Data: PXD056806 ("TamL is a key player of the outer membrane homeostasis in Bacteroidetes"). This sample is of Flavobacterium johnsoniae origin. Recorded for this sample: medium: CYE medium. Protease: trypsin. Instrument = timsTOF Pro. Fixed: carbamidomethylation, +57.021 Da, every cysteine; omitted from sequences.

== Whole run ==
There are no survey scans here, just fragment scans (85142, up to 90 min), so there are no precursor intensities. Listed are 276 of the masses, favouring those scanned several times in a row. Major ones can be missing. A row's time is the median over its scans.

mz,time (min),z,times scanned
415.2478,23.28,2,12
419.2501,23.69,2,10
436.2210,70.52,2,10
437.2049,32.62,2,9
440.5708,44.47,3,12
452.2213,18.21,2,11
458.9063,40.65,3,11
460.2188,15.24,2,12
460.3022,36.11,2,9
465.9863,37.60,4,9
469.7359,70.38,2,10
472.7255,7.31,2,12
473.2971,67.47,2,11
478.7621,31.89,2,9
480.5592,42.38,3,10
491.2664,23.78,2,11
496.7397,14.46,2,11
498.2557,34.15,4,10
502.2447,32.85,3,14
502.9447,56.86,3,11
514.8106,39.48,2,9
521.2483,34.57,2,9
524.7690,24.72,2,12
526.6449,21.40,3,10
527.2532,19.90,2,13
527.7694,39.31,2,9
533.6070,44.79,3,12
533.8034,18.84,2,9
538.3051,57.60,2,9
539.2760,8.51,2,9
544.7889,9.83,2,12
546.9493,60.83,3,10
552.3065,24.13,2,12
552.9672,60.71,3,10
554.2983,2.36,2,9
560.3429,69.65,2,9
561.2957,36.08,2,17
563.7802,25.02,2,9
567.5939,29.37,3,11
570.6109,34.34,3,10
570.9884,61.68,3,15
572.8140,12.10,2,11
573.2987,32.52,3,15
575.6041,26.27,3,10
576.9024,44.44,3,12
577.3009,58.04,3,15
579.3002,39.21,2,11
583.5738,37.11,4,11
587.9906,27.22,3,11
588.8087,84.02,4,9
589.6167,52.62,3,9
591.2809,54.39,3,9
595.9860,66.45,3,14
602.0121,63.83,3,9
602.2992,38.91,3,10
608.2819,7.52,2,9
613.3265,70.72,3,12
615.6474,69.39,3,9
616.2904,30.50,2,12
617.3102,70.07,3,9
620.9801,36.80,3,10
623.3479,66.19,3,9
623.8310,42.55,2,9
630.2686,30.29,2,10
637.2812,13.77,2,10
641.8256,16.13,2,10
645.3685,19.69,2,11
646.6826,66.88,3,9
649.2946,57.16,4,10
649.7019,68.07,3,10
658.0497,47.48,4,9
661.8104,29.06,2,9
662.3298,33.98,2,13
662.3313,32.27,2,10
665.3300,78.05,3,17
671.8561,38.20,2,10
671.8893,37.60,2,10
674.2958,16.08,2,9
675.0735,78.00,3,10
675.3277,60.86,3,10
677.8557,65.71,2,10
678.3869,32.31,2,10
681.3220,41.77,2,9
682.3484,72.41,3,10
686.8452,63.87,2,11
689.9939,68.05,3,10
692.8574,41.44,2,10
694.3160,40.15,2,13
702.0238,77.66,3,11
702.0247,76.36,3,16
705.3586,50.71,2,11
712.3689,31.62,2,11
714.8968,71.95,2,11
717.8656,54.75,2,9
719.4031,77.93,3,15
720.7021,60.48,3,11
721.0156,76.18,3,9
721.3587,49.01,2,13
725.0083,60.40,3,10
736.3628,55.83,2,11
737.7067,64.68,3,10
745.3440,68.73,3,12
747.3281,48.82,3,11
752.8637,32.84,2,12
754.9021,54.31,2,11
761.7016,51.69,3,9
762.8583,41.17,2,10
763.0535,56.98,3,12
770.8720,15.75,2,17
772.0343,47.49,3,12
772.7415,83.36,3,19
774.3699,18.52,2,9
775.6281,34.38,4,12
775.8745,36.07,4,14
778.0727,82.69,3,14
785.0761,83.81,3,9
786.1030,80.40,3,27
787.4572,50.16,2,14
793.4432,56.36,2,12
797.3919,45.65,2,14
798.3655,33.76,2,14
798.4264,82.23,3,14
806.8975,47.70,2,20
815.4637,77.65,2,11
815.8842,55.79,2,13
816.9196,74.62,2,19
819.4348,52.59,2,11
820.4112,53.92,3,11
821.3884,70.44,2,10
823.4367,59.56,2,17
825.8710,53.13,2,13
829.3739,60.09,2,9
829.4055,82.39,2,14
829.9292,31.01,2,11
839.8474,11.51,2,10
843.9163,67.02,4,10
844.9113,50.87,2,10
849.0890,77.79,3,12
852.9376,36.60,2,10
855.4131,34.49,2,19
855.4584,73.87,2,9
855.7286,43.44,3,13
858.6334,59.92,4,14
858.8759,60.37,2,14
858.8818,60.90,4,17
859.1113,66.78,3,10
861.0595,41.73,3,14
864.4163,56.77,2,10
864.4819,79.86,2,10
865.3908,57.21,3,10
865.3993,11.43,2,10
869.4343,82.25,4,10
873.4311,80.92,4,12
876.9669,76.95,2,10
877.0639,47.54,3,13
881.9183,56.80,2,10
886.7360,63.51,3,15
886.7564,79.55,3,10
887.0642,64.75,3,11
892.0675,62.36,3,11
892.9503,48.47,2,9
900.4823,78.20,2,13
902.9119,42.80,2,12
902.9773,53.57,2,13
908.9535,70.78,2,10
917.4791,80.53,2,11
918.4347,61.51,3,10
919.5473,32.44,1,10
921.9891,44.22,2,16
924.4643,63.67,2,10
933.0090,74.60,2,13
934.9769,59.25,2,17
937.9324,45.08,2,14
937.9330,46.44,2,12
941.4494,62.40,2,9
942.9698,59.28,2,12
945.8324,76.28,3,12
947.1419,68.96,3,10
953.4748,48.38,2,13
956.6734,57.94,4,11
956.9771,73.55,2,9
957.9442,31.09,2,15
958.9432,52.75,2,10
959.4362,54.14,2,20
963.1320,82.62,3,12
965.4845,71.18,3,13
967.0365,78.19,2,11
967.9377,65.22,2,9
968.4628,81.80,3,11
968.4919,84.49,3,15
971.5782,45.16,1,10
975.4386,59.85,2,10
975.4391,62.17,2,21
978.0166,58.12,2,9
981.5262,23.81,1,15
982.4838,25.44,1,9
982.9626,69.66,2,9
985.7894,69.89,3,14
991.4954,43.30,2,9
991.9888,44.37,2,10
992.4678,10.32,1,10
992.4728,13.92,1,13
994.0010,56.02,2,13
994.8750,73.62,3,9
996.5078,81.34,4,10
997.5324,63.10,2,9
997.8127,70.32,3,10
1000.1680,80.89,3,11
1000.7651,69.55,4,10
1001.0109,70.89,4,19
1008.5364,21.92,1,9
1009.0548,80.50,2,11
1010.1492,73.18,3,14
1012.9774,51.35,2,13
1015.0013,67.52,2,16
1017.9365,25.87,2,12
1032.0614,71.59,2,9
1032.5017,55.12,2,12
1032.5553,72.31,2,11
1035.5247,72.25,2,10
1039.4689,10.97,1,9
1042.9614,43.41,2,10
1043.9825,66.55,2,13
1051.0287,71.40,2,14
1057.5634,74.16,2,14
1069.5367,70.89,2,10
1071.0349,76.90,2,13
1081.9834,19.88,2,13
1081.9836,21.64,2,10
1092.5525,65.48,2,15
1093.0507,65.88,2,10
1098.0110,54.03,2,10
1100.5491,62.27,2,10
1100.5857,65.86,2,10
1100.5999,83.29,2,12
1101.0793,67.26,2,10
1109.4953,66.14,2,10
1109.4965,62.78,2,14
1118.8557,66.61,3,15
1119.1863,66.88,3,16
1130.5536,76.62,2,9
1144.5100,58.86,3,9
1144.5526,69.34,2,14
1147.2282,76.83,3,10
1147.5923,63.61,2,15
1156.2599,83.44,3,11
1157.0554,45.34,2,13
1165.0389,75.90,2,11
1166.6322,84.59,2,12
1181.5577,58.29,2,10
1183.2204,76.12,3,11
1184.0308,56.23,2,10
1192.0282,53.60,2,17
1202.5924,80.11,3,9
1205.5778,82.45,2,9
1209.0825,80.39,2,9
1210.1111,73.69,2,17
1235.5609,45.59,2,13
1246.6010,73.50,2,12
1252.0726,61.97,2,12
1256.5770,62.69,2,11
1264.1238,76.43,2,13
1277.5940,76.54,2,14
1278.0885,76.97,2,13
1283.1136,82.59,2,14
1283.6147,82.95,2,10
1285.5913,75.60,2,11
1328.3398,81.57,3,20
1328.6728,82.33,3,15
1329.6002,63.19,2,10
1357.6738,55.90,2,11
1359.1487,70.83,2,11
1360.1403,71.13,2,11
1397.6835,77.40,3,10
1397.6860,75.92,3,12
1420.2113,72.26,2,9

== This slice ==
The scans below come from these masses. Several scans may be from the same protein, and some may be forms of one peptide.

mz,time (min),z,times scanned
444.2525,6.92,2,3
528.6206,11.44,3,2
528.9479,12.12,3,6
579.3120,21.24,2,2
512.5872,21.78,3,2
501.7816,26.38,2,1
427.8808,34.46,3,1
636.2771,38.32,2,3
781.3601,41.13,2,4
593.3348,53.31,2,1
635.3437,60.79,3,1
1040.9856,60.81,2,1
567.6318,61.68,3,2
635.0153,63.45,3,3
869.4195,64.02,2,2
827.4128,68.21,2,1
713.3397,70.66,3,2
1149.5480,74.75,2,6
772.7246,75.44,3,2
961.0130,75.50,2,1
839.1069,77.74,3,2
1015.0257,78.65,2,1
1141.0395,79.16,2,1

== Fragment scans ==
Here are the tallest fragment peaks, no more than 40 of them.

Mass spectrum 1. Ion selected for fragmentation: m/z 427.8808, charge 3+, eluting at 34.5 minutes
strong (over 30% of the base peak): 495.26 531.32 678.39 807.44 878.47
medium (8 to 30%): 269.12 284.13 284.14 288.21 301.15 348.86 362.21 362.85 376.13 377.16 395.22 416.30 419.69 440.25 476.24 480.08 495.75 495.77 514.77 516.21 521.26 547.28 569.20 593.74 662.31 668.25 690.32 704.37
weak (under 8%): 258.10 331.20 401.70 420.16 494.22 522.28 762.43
Fragment annotation: b3-H2O = 258.10 | y6-H2O^2+ = 395.22 | y3 = 416.30 | y8-NH3^2+ = 495.26 | y4 = 531.32 | y9^2+ = 547.28 | y5 = 678.39 | y6 = 807.44 | y7 = 878.47
Possible identities:
* GMSQAEFDKLR (99%)
From: Polysaccharide export protein (Fjoh_0353, A5FN31)

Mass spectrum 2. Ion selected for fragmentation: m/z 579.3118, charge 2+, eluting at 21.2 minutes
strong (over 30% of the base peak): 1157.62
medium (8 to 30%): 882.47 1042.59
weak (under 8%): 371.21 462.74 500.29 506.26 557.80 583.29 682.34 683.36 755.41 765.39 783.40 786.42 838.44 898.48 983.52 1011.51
Fragment annotation: b3 = 371.21 | b9^2+ = 506.26 | b5 = 583.29 | b6 = 682.34 | b7-H2O = 765.39 | b7 = 783.40 | b8 = 882.47 | a9 = 983.52 | b9 = 1011.51 | y9 = 1042.59 | parent = 1157.62
Possible identities:
* DVRPDVTVEK (99%)
From: RemB (remB, A5FJC9)

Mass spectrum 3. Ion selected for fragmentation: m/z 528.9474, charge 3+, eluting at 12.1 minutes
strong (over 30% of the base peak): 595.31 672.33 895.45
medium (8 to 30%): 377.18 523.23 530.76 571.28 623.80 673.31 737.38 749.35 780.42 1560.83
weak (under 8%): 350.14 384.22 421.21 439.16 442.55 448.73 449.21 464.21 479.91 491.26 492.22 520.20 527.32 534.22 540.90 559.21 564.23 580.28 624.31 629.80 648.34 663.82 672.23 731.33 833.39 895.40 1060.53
Fragment annotation: internal GKPT = 384.22 | internal PSTY = 449.21 | y13^3+ = 491.26 | b5 = 527.32 | internal PSTYN(deam) = 564.23 | y10-H2O^2+ = 571.28 | y10^2+ = 580.28 | y5 = 595.31 | y11^2+ = 623.80 | y12^2+ = 672.33 | y7 = 780.42 | y8 = 895.45
Possible identities:
* IKPSTYN(deam)GKPTYSK (99%)
From: RemB (remB, A5FJC9)

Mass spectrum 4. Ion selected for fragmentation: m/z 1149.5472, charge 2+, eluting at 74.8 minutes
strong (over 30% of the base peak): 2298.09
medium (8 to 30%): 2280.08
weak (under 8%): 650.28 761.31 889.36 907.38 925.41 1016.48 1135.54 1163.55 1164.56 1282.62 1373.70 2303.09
Fragment annotation: b6 = 650.28 | b7-NH3 = 761.31 | b8 = 925.41 | y9 = 1016.48 | b10 = 1135.54 | y10 = 1163.55 | b11 = 1282.62 | y12 = 1373.70 | parent = 2298.09
Possible identities:
* QGFTSEQFPIFPGCENLQAK (60%)
From: RemB (remB, A5FJC9), if the peptide is right

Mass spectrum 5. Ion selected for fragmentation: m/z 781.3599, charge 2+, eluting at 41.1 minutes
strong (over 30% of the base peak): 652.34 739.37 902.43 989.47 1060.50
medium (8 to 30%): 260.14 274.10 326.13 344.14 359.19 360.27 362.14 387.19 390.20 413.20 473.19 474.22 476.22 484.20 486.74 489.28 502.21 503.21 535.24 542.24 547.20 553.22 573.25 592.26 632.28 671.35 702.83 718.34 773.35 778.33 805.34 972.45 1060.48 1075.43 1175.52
Fragment annotation: b3 = 274.10 | internal DLD = 344.14 | a4 = 359.19 | b4 = 387.19 | y3 = 390.20 | b5-H2O = 484.20 | y4 = 489.28 | b5 = 502.21 | b6 = 573.25 | y5 = 652.34 | y6 = 739.37 | b8-H2O = 805.34 | y7 = 902.43 | y8-NH3 = 972.45 | y8 = 989.47 | y9 = 1060.50 | y10 = 1175.52
Possible identities:
* ASDLDASYSYVNTR (99%)
From: RemB (remB, A5FJC9)

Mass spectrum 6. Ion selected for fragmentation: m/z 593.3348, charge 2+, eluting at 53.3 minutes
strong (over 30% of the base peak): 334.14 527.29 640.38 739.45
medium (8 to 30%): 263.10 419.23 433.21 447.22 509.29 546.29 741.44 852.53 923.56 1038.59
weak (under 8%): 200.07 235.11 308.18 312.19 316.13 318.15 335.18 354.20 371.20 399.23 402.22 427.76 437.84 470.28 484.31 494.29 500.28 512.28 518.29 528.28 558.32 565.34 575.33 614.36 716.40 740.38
Fragment annotation: a2 = 235.11 | b2 = 263.10 | b3-H2O = 316.13 | b3 = 334.14 | y3 = 371.20 | a4 = 419.23 | b4 = 447.22 | y5-H2O = 509.29 | a5 = 518.29 | y5 = 527.29 | b5-H2O = 528.28 | b5 = 546.29 | y6 = 640.38 | b7 = 716.40 | y7 = 739.45 | y8 = 852.53 | y9 = 923.56 | y10 = 1038.59
Possible identities:
* FDAIVLGVSHK (99%)
From: UDP-glucose/GDP-mannose dehydrogenase (Fjoh_0356, A5FN34)

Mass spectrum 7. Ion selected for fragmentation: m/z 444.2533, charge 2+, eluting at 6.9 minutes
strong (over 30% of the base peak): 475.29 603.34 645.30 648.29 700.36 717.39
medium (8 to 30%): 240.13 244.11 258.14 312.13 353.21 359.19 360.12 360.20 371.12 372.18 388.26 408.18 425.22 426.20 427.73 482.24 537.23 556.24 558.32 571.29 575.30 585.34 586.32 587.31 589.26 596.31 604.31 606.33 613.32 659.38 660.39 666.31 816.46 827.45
Fragment annotation: y2-NH3 = 258.14 | y3 = 388.26 | y4 = 475.29 | b5-H2O = 482.24 | y5-H2O = 585.34 | y5-NH3 = 586.32 | b6-NH3 = 596.31 | y5 = 603.34 | y6-NH3 = 700.36 | y6 = 717.39 | y7 = 816.46
Possible identities:
* AVNQSLQK (99%)
From: RemB (remB, A5FJC9)

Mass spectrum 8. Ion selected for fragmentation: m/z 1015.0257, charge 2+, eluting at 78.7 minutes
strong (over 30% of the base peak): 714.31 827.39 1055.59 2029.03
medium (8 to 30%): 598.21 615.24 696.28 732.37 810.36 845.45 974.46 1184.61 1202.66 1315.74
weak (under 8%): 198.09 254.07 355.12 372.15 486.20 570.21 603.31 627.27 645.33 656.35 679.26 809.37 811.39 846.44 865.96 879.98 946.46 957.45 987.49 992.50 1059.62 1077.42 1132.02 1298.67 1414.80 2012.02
Fragment annotation: no ion series assigned
Possible identities: unidentified

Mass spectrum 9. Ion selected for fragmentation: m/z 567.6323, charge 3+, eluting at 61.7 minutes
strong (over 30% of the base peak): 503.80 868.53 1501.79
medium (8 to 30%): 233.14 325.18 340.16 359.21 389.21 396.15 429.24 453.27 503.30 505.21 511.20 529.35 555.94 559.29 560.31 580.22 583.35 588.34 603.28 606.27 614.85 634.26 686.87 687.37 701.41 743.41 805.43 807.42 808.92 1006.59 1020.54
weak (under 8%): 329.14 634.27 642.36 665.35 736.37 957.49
Fragment annotation: b3 = 329.14 | internal PEII = 453.27 | y9^2+ = 503.30 | y5 = 529.35 | y12^2+ = 686.87 | y8 = 868.53 | y13 = 1501.79
Possible identities:
* AQEFGYHPEIILAGR (90%)
From: UDP-glucose/GDP-mannose dehydrogenase (Fjoh_0356, A5FN34)

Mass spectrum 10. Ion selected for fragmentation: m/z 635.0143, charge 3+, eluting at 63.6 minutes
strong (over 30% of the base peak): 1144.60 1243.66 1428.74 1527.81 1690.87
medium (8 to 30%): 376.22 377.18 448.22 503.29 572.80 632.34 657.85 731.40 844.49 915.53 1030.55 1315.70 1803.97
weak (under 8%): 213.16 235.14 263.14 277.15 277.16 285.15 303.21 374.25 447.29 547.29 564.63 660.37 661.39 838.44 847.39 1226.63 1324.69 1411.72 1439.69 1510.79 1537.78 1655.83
Fragment annotation: b2 = 213.16 | internal YV-CO = 235.14 | internal YV = 263.14 | internal IY = 277.15 | internal VNA = 285.15 | y2 = 303.21 | y3 = 374.25 | b3 = 376.22 | internal YVN = 377.18 | internal YVNA = 448.22 | y4 = 503.29 | y10^2+ = 572.80 | y5 = 632.34 | y12^2+ = 657.85 | b6 = 660.37 | y6 = 731.40 | y7 = 844.49 | y8 = 915.53 | y9 = 1030.55 | y10 = 1144.60 | y11-NH3 = 1226.63 | y11 = 1243.66 | y13-NH3 = 1411.72 | y13 = 1428.74 | y14-NH3 = 1510.79 | y14 = 1527.81 | y15 = 1690.87 | y16 = 1803.97
Possible identities:
* VIYVNAVNDALVEEAKR (99%)
From: RemB (remB, A5FJC9)

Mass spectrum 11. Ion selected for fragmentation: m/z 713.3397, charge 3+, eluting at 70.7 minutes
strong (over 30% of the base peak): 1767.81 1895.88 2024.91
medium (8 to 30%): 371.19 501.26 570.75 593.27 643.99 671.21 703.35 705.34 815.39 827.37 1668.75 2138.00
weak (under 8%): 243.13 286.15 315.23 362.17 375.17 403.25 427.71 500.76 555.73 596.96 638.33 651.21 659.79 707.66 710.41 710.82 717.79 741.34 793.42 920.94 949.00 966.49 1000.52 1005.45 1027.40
Fragment annotation: b2 = 243.13 | b4 = 371.19 | y5 = 593.27 | parent-NH3^3+ = 707.66 | b14-NH3^2+ = 815.39 | y7 = 827.37 | y13 = 1668.75 | y14 = 1767.81 | y16 = 1895.88 | y17 = 2024.91 | parent = 2138.00
Possible identities:
* IEGAVFRPDYYSFTEGMR (90%)
From: Polysaccharide export protein (Fjoh_0353, A5FN31)

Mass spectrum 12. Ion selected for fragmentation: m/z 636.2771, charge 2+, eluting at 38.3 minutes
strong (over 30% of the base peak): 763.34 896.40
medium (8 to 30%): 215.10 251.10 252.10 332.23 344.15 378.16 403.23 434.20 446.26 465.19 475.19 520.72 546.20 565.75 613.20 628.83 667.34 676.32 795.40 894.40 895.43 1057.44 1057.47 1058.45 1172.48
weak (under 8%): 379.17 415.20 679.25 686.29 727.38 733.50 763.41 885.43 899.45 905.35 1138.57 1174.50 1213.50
Fragment annotation: b2 = 215.10 | internal DDL = 344.15 | b3 = 378.16 | y4 = 446.26 | y9-NH3^2+ = 520.72 | y6 = 676.32 | y7 = 763.34 | y8 = 894.40 | y9 = 1057.44 | y10 = 1172.48
Possible identities:
* VDYMSDDDLAK (99%)
From: Polysaccharide export protein (Fjoh_0353, A5FN31)

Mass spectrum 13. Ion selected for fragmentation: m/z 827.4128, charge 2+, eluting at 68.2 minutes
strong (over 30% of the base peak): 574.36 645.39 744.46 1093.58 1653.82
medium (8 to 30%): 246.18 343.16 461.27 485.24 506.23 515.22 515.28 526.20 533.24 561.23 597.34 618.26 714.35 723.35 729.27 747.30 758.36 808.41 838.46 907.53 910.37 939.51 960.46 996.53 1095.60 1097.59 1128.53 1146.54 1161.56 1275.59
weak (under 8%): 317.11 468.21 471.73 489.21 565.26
Fragment annotation: y2 = 246.18 | b3 = 343.16 | a5 = 533.24 | b5 = 561.23 | y5 = 574.36 | b6 = 618.26 | y6 = 645.39 | b7-H2O = 729.27 | y7 = 744.46 | b7 = 747.30 | y8 = 907.53 | b8 = 910.37 | y10 = 1093.58 | parent = 1653.82
Possible identities:
* LNDSMGEYVASQIVK (99%)
From: UDP-glucose/GDP-mannose dehydrogenase (Fjoh_0356, A5FN34)

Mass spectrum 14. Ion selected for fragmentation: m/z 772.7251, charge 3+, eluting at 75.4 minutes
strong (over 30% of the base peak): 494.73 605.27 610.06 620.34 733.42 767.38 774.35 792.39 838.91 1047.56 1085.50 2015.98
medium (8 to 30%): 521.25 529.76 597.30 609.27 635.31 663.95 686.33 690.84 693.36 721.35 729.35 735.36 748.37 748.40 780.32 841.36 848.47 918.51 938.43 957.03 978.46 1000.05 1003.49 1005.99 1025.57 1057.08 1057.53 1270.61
Fragment annotation: b8^2+ = 494.73 | y6 = 620.34 | b11^2+ = 635.31 | b12-H2O^2+ = 690.84 | y7 = 733.42 | b13^2+ = 735.36 | b14^2+ = 792.39 | b7 = 841.36 | y9 = 918.51 | y10 = 1047.56 | b9 = 1085.50 | b18 = 2015.98
Possible identities:
* FKTDAYDFPLAEANITFAPGK (90%)
From: RemB (remB, A5FJC9)

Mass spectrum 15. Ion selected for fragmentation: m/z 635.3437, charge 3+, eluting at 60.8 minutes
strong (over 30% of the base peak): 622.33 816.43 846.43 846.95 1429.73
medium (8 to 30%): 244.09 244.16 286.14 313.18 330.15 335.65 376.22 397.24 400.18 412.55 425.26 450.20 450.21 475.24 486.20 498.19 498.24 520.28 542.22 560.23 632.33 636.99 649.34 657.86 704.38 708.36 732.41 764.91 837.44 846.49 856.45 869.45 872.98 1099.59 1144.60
Compared with scan 10, the neutral mass is about 0.99 Da heavier. The peaks in common include that scan's b3, y5, y10 and y12^2+. Moved by the same mass: scan 10's y13 to 1429.73.
Fragment annotation: internal VN(deam)A = 286.14 | b3 = 376.22 | internal N(deam)AVN = 400.18 | y11^2+ = 622.33 | y5 = 632.33 | y12-NH3^2+ = 649.34 | y12^2+ = 657.86 | y14^2+ = 764.91 | y15-H2O^2+ = 837.44 | y15^2+ = 846.43 | b8-H2O = 856.45 | y10 = 1144.60 | y13 = 1429.73
Possible identities:
* VIYVN(deam)AVNDALVEEAKR (90%)
From: RemB (remB, A5FJC9)

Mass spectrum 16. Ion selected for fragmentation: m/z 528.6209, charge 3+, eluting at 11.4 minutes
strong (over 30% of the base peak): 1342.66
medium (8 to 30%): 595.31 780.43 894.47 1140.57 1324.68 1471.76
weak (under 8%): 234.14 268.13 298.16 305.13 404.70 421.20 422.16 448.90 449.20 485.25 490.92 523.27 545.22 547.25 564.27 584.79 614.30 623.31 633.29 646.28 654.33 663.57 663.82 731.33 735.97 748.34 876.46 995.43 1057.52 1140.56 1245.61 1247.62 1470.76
Against scan 3, this peptide measures about 0.98 Da lighter. Recurring here: that scan's y5 and y7. Moved by the same mass, divided by the ion's charge: scan 3's y8 to 894.47, y11^2+ to 623.31, y13^3+ to 490.92.
Fragment annotation: y2 = 234.14 | y5^2+ = 298.16 | internal PSTY = 449.20 | y13^3+ = 490.92 | y5 = 595.31 | y11-H2O^2+ = 614.30 | y11^2+ = 623.31 | y7 = 780.43 | y8-H2O = 876.46 | y8 = 894.47 | y9 = 1057.52 | y10-H2O = 1140.57 | y11 = 1245.61 | y12 = 1342.66 | y13 = 1470.76
Possible identities:
* IKPSTYNGKPTYSK (99%)
From: RemB (remB, A5FJC9)

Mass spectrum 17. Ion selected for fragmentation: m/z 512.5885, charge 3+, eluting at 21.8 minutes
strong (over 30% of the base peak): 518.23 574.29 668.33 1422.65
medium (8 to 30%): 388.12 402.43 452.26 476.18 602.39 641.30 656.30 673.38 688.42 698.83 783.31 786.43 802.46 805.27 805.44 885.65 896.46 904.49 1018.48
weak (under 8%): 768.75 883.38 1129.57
Fragment annotation: y8^2+ = 452.26 | y10^2+ = 574.29 | y12^2+ = 668.33 | y6 = 688.42 | y7 = 802.46 | y10-H2O = 1129.57 | y13 = 1422.65
Possible identities:
* LSGMDETNSNALKR (90%)
From: L,D-transpeptidase catalytic domain (SAMN05444388_104386, A0A1M5N2Y1)

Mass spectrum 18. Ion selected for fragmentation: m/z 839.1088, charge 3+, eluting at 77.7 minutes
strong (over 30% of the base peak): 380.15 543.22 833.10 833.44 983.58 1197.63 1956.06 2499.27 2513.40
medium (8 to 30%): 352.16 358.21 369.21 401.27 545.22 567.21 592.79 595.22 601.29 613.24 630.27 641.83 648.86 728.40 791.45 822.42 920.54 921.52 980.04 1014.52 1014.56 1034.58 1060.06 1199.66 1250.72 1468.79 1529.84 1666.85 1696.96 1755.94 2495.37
Fragment annotation: y4 = 358.21 | b4-NH3 = 380.15 | b5-NH3 = 543.22 | y13^2+ = 648.86 | y16^2+ = 791.45 | parent-H2O^3+ = 833.10 | parent-NH3^3+ = 833.44 | y10 = 920.54 | y11 = 1034.58 | y21^2+ = 1060.06 | y12 = 1197.63 | y15 = 1468.79 | y18 = 1755.94 | y20 = 1956.06
Possible identities:
* QPGNYSISSLATVYNALHLAGGPGK (90%)
From: Polysaccharide export protein (Fjoh_0353, A5FN31)
Further peaks fit a co-eluting peptide: RLDFPVLAAPAVTFGDITEVPKR (3+), giving b9 = 983.58 | y9 = 1014.56 | b12 = 1250.72 | y14 = 1529.84

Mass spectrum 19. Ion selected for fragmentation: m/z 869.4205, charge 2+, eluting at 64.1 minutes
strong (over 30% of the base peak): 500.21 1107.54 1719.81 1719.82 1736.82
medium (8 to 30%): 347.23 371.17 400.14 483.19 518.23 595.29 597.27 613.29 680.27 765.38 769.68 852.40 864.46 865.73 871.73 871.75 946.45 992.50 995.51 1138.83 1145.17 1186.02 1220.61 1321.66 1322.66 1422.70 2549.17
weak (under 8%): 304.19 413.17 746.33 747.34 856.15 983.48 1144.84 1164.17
Fragment annotation: y3 = 347.23 | b4-NH3 = 400.14 | b5-H2O = 500.21 | b5 = 518.23 | b6-H2O = 613.29 | b7 = 746.33 | y7 = 765.38 | y8 = 864.46 | y9 = 992.50 | y10 = 1107.54 | y11 = 1220.61 | y12 = 1321.66 | y12 isotope = 1322.66 | y13 = 1422.70
Possible identities:
* SNNTTIDQVESMALSK (99%)
From: Polysaccharide export protein (Fjoh_0353, A5FN31)

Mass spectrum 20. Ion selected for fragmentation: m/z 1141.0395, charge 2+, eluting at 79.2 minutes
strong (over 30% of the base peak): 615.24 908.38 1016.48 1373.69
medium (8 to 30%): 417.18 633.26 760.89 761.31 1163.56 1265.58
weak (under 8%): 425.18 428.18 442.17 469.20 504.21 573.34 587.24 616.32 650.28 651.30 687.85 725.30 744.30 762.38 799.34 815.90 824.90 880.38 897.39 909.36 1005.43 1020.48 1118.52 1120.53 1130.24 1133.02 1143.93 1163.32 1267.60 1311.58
Fragment annotation: b4 = 417.18 | b5 = 504.21 | y5 = 573.34 | b6-H2O = 615.24 | b6 = 633.26 | y13^2+ = 760.89 | b7 = 761.31 | y14-H2O^2+ = 815.90 | y14^2+ = 824.90 | a8 = 880.38 | b8 = 908.38 | b9 = 1005.43 | y9 = 1016.48 | b10 = 1118.52 | y10 = 1163.56 | b11 = 1265.58 | y12 = 1373.69
Possible identities:
* (pyro)-QGFTSEQFPIFPGCENLQAK (90%)
From: RemB (remB, A5FJC9)

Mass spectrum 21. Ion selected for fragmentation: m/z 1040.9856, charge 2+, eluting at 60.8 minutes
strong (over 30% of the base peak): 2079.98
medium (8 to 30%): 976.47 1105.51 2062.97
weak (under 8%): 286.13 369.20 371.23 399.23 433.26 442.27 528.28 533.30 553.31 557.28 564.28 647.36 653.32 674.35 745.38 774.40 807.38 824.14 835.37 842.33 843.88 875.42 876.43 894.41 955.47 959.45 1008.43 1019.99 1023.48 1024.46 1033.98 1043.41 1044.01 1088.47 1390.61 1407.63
Fragment annotation: b3 = 286.13 | a4 = 371.23 | b4 = 399.23 | y5 = 533.30 | b6 = 674.35 | y7 = 807.38 | b8 = 875.42 | y8 = 894.41 | b9-NH3 = 959.45 | b9 = 976.47 | y10-NH3 = 1088.47 | y10 = 1105.51 | y13-NH3 = 1390.61 | y13 = 1407.63
Possible identities:
* GDILQFSNTPNSNCTSLGR (90%)
From: L,D-transpeptidase catalytic domain (SAMN05444388_104386, A0A1M5N2Y1)

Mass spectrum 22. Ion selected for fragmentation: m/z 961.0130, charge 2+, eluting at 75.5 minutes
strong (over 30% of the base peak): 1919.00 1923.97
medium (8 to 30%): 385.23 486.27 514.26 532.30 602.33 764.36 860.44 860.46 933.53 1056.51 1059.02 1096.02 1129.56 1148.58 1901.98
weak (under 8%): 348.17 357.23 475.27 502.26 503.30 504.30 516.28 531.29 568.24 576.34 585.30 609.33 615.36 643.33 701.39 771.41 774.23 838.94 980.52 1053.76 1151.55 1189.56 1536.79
Fragment annotation: no ion series assigned
Possible identities: unassigned

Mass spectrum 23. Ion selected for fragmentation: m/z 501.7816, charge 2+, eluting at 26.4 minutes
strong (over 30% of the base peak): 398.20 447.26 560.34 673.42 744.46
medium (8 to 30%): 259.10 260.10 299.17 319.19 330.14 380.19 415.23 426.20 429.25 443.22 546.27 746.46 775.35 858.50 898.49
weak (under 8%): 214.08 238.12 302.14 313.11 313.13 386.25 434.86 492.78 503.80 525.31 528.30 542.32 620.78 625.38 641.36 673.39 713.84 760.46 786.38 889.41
Fragment annotation: b3 = 259.10 | internal NAL = 299.17 | b4-NH3 = 313.11 | y3 = 319.19 | b4 = 330.14 | a5 = 415.23 | b5-NH3 = 426.20 | y5-H2O = 429.25 | b5 = 443.22 | y5 = 447.26 | parent-H2O^2+ = 492.78 | y6 = 560.34 | y7 = 673.42 | y8 = 744.46 | y9 = 858.50 | y10-NH3 = 898.49
Possible identities:
* SGNALLGATAK (99%)
From: RemB (remB, A5FJC9)

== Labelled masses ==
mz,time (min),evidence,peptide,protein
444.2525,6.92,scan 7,AVNQSLQK,remB
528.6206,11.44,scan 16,IKPSTYNGKPTYSK,remB
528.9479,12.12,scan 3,IKPSTYN(deam)GKPTYSK,remB
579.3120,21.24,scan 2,DVRPDVTVEK,remB
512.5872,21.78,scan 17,LSGMDETNSNALKR,"L,D-transpeptidase catalytic domain (A0A1M5N2Y1)"
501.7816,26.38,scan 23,SGNALLGATAK,remB
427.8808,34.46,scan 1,GMSQAEFDKLR,Polysaccharide export protein (A5FN31)
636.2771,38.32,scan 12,VDYMSDDDLAK,Polysaccharide export protein (A5FN31)
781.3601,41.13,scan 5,ASDLDASYSYVNTR,remB
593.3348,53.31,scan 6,FDAIVLGVSHK,UDP-glucose/GDP-mannose dehydrogenase (A5FN34)
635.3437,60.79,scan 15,VIYVN(deam)AVNDALVEEAKR,remB
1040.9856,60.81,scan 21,GDILQFSNTPNSNCTSLGR,"L,D-transpeptidase catalytic domain (A0A1M5N2Y1)"
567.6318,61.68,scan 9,AQEFGYHPEIILAGR,UDP-glucose/GDP-mannose dehydrogenase (A5FN34)
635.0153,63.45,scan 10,VIYVNAVNDALVEEAKR,remB
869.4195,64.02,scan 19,SNNTTIDQVESMALSK,Polysaccharide export protein (A5FN31)
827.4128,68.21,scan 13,LNDSMGEYVASQIVK,UDP-glucose/GDP-mannose dehydrogenase (A5FN34)
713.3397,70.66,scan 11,IEGAVFRPDYYSFTEGMR,Polysaccharide export protein (A5FN31)
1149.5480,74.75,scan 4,QGFTSEQFPIFPGCENLQAK (uncertain),"remB, if the peptide is right"
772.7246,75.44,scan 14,FKTDAYDFPLAEANITFAPGK,remB
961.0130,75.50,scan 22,unlabelled,-
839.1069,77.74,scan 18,QPGNYSISSLATVYNALHLAGGPGK,Polysaccharide export protein (A5FN31)
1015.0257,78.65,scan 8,unlabelled,-
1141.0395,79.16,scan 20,(pyro)-QGFTSEQFPIFPGCENLQAK,remB

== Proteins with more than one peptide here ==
- Scans 1, 11, 12, 18 and 19: 5 peptides of Polysaccharide export protein (Fjoh_0353, A5FN31). These scans cover residues 35-45, 52-78, 245-269 and 405-422 of its 830 residues.
- Scans 2, 3, 5, 7, 10, 14, 15, 16, 20 and 23: 8 peptides of RemB (remB, A5FJC9). These scans cover residues 24-43, 90-106, 114-127, 223-230, 268-281, 336-356, 408-417 and 477-487 of its 702 residues. Scan 4 may belong here too.
- Scans 6, 9 and 13: 3 peptides of UDP-glucose/GDP-mannose dehydrogenase (Fjoh_0356, A5FN34). These scans cover residues 281-295, 297-311 and 387-397 of its 429 residues.
- Scans 17 and 21: 2 peptides of L,D-transpeptidase catalytic domain (SAMN05444388_104386, A0A1M5N2Y1). These scans cover residues 99-117 and 134-147 of its 200 residues.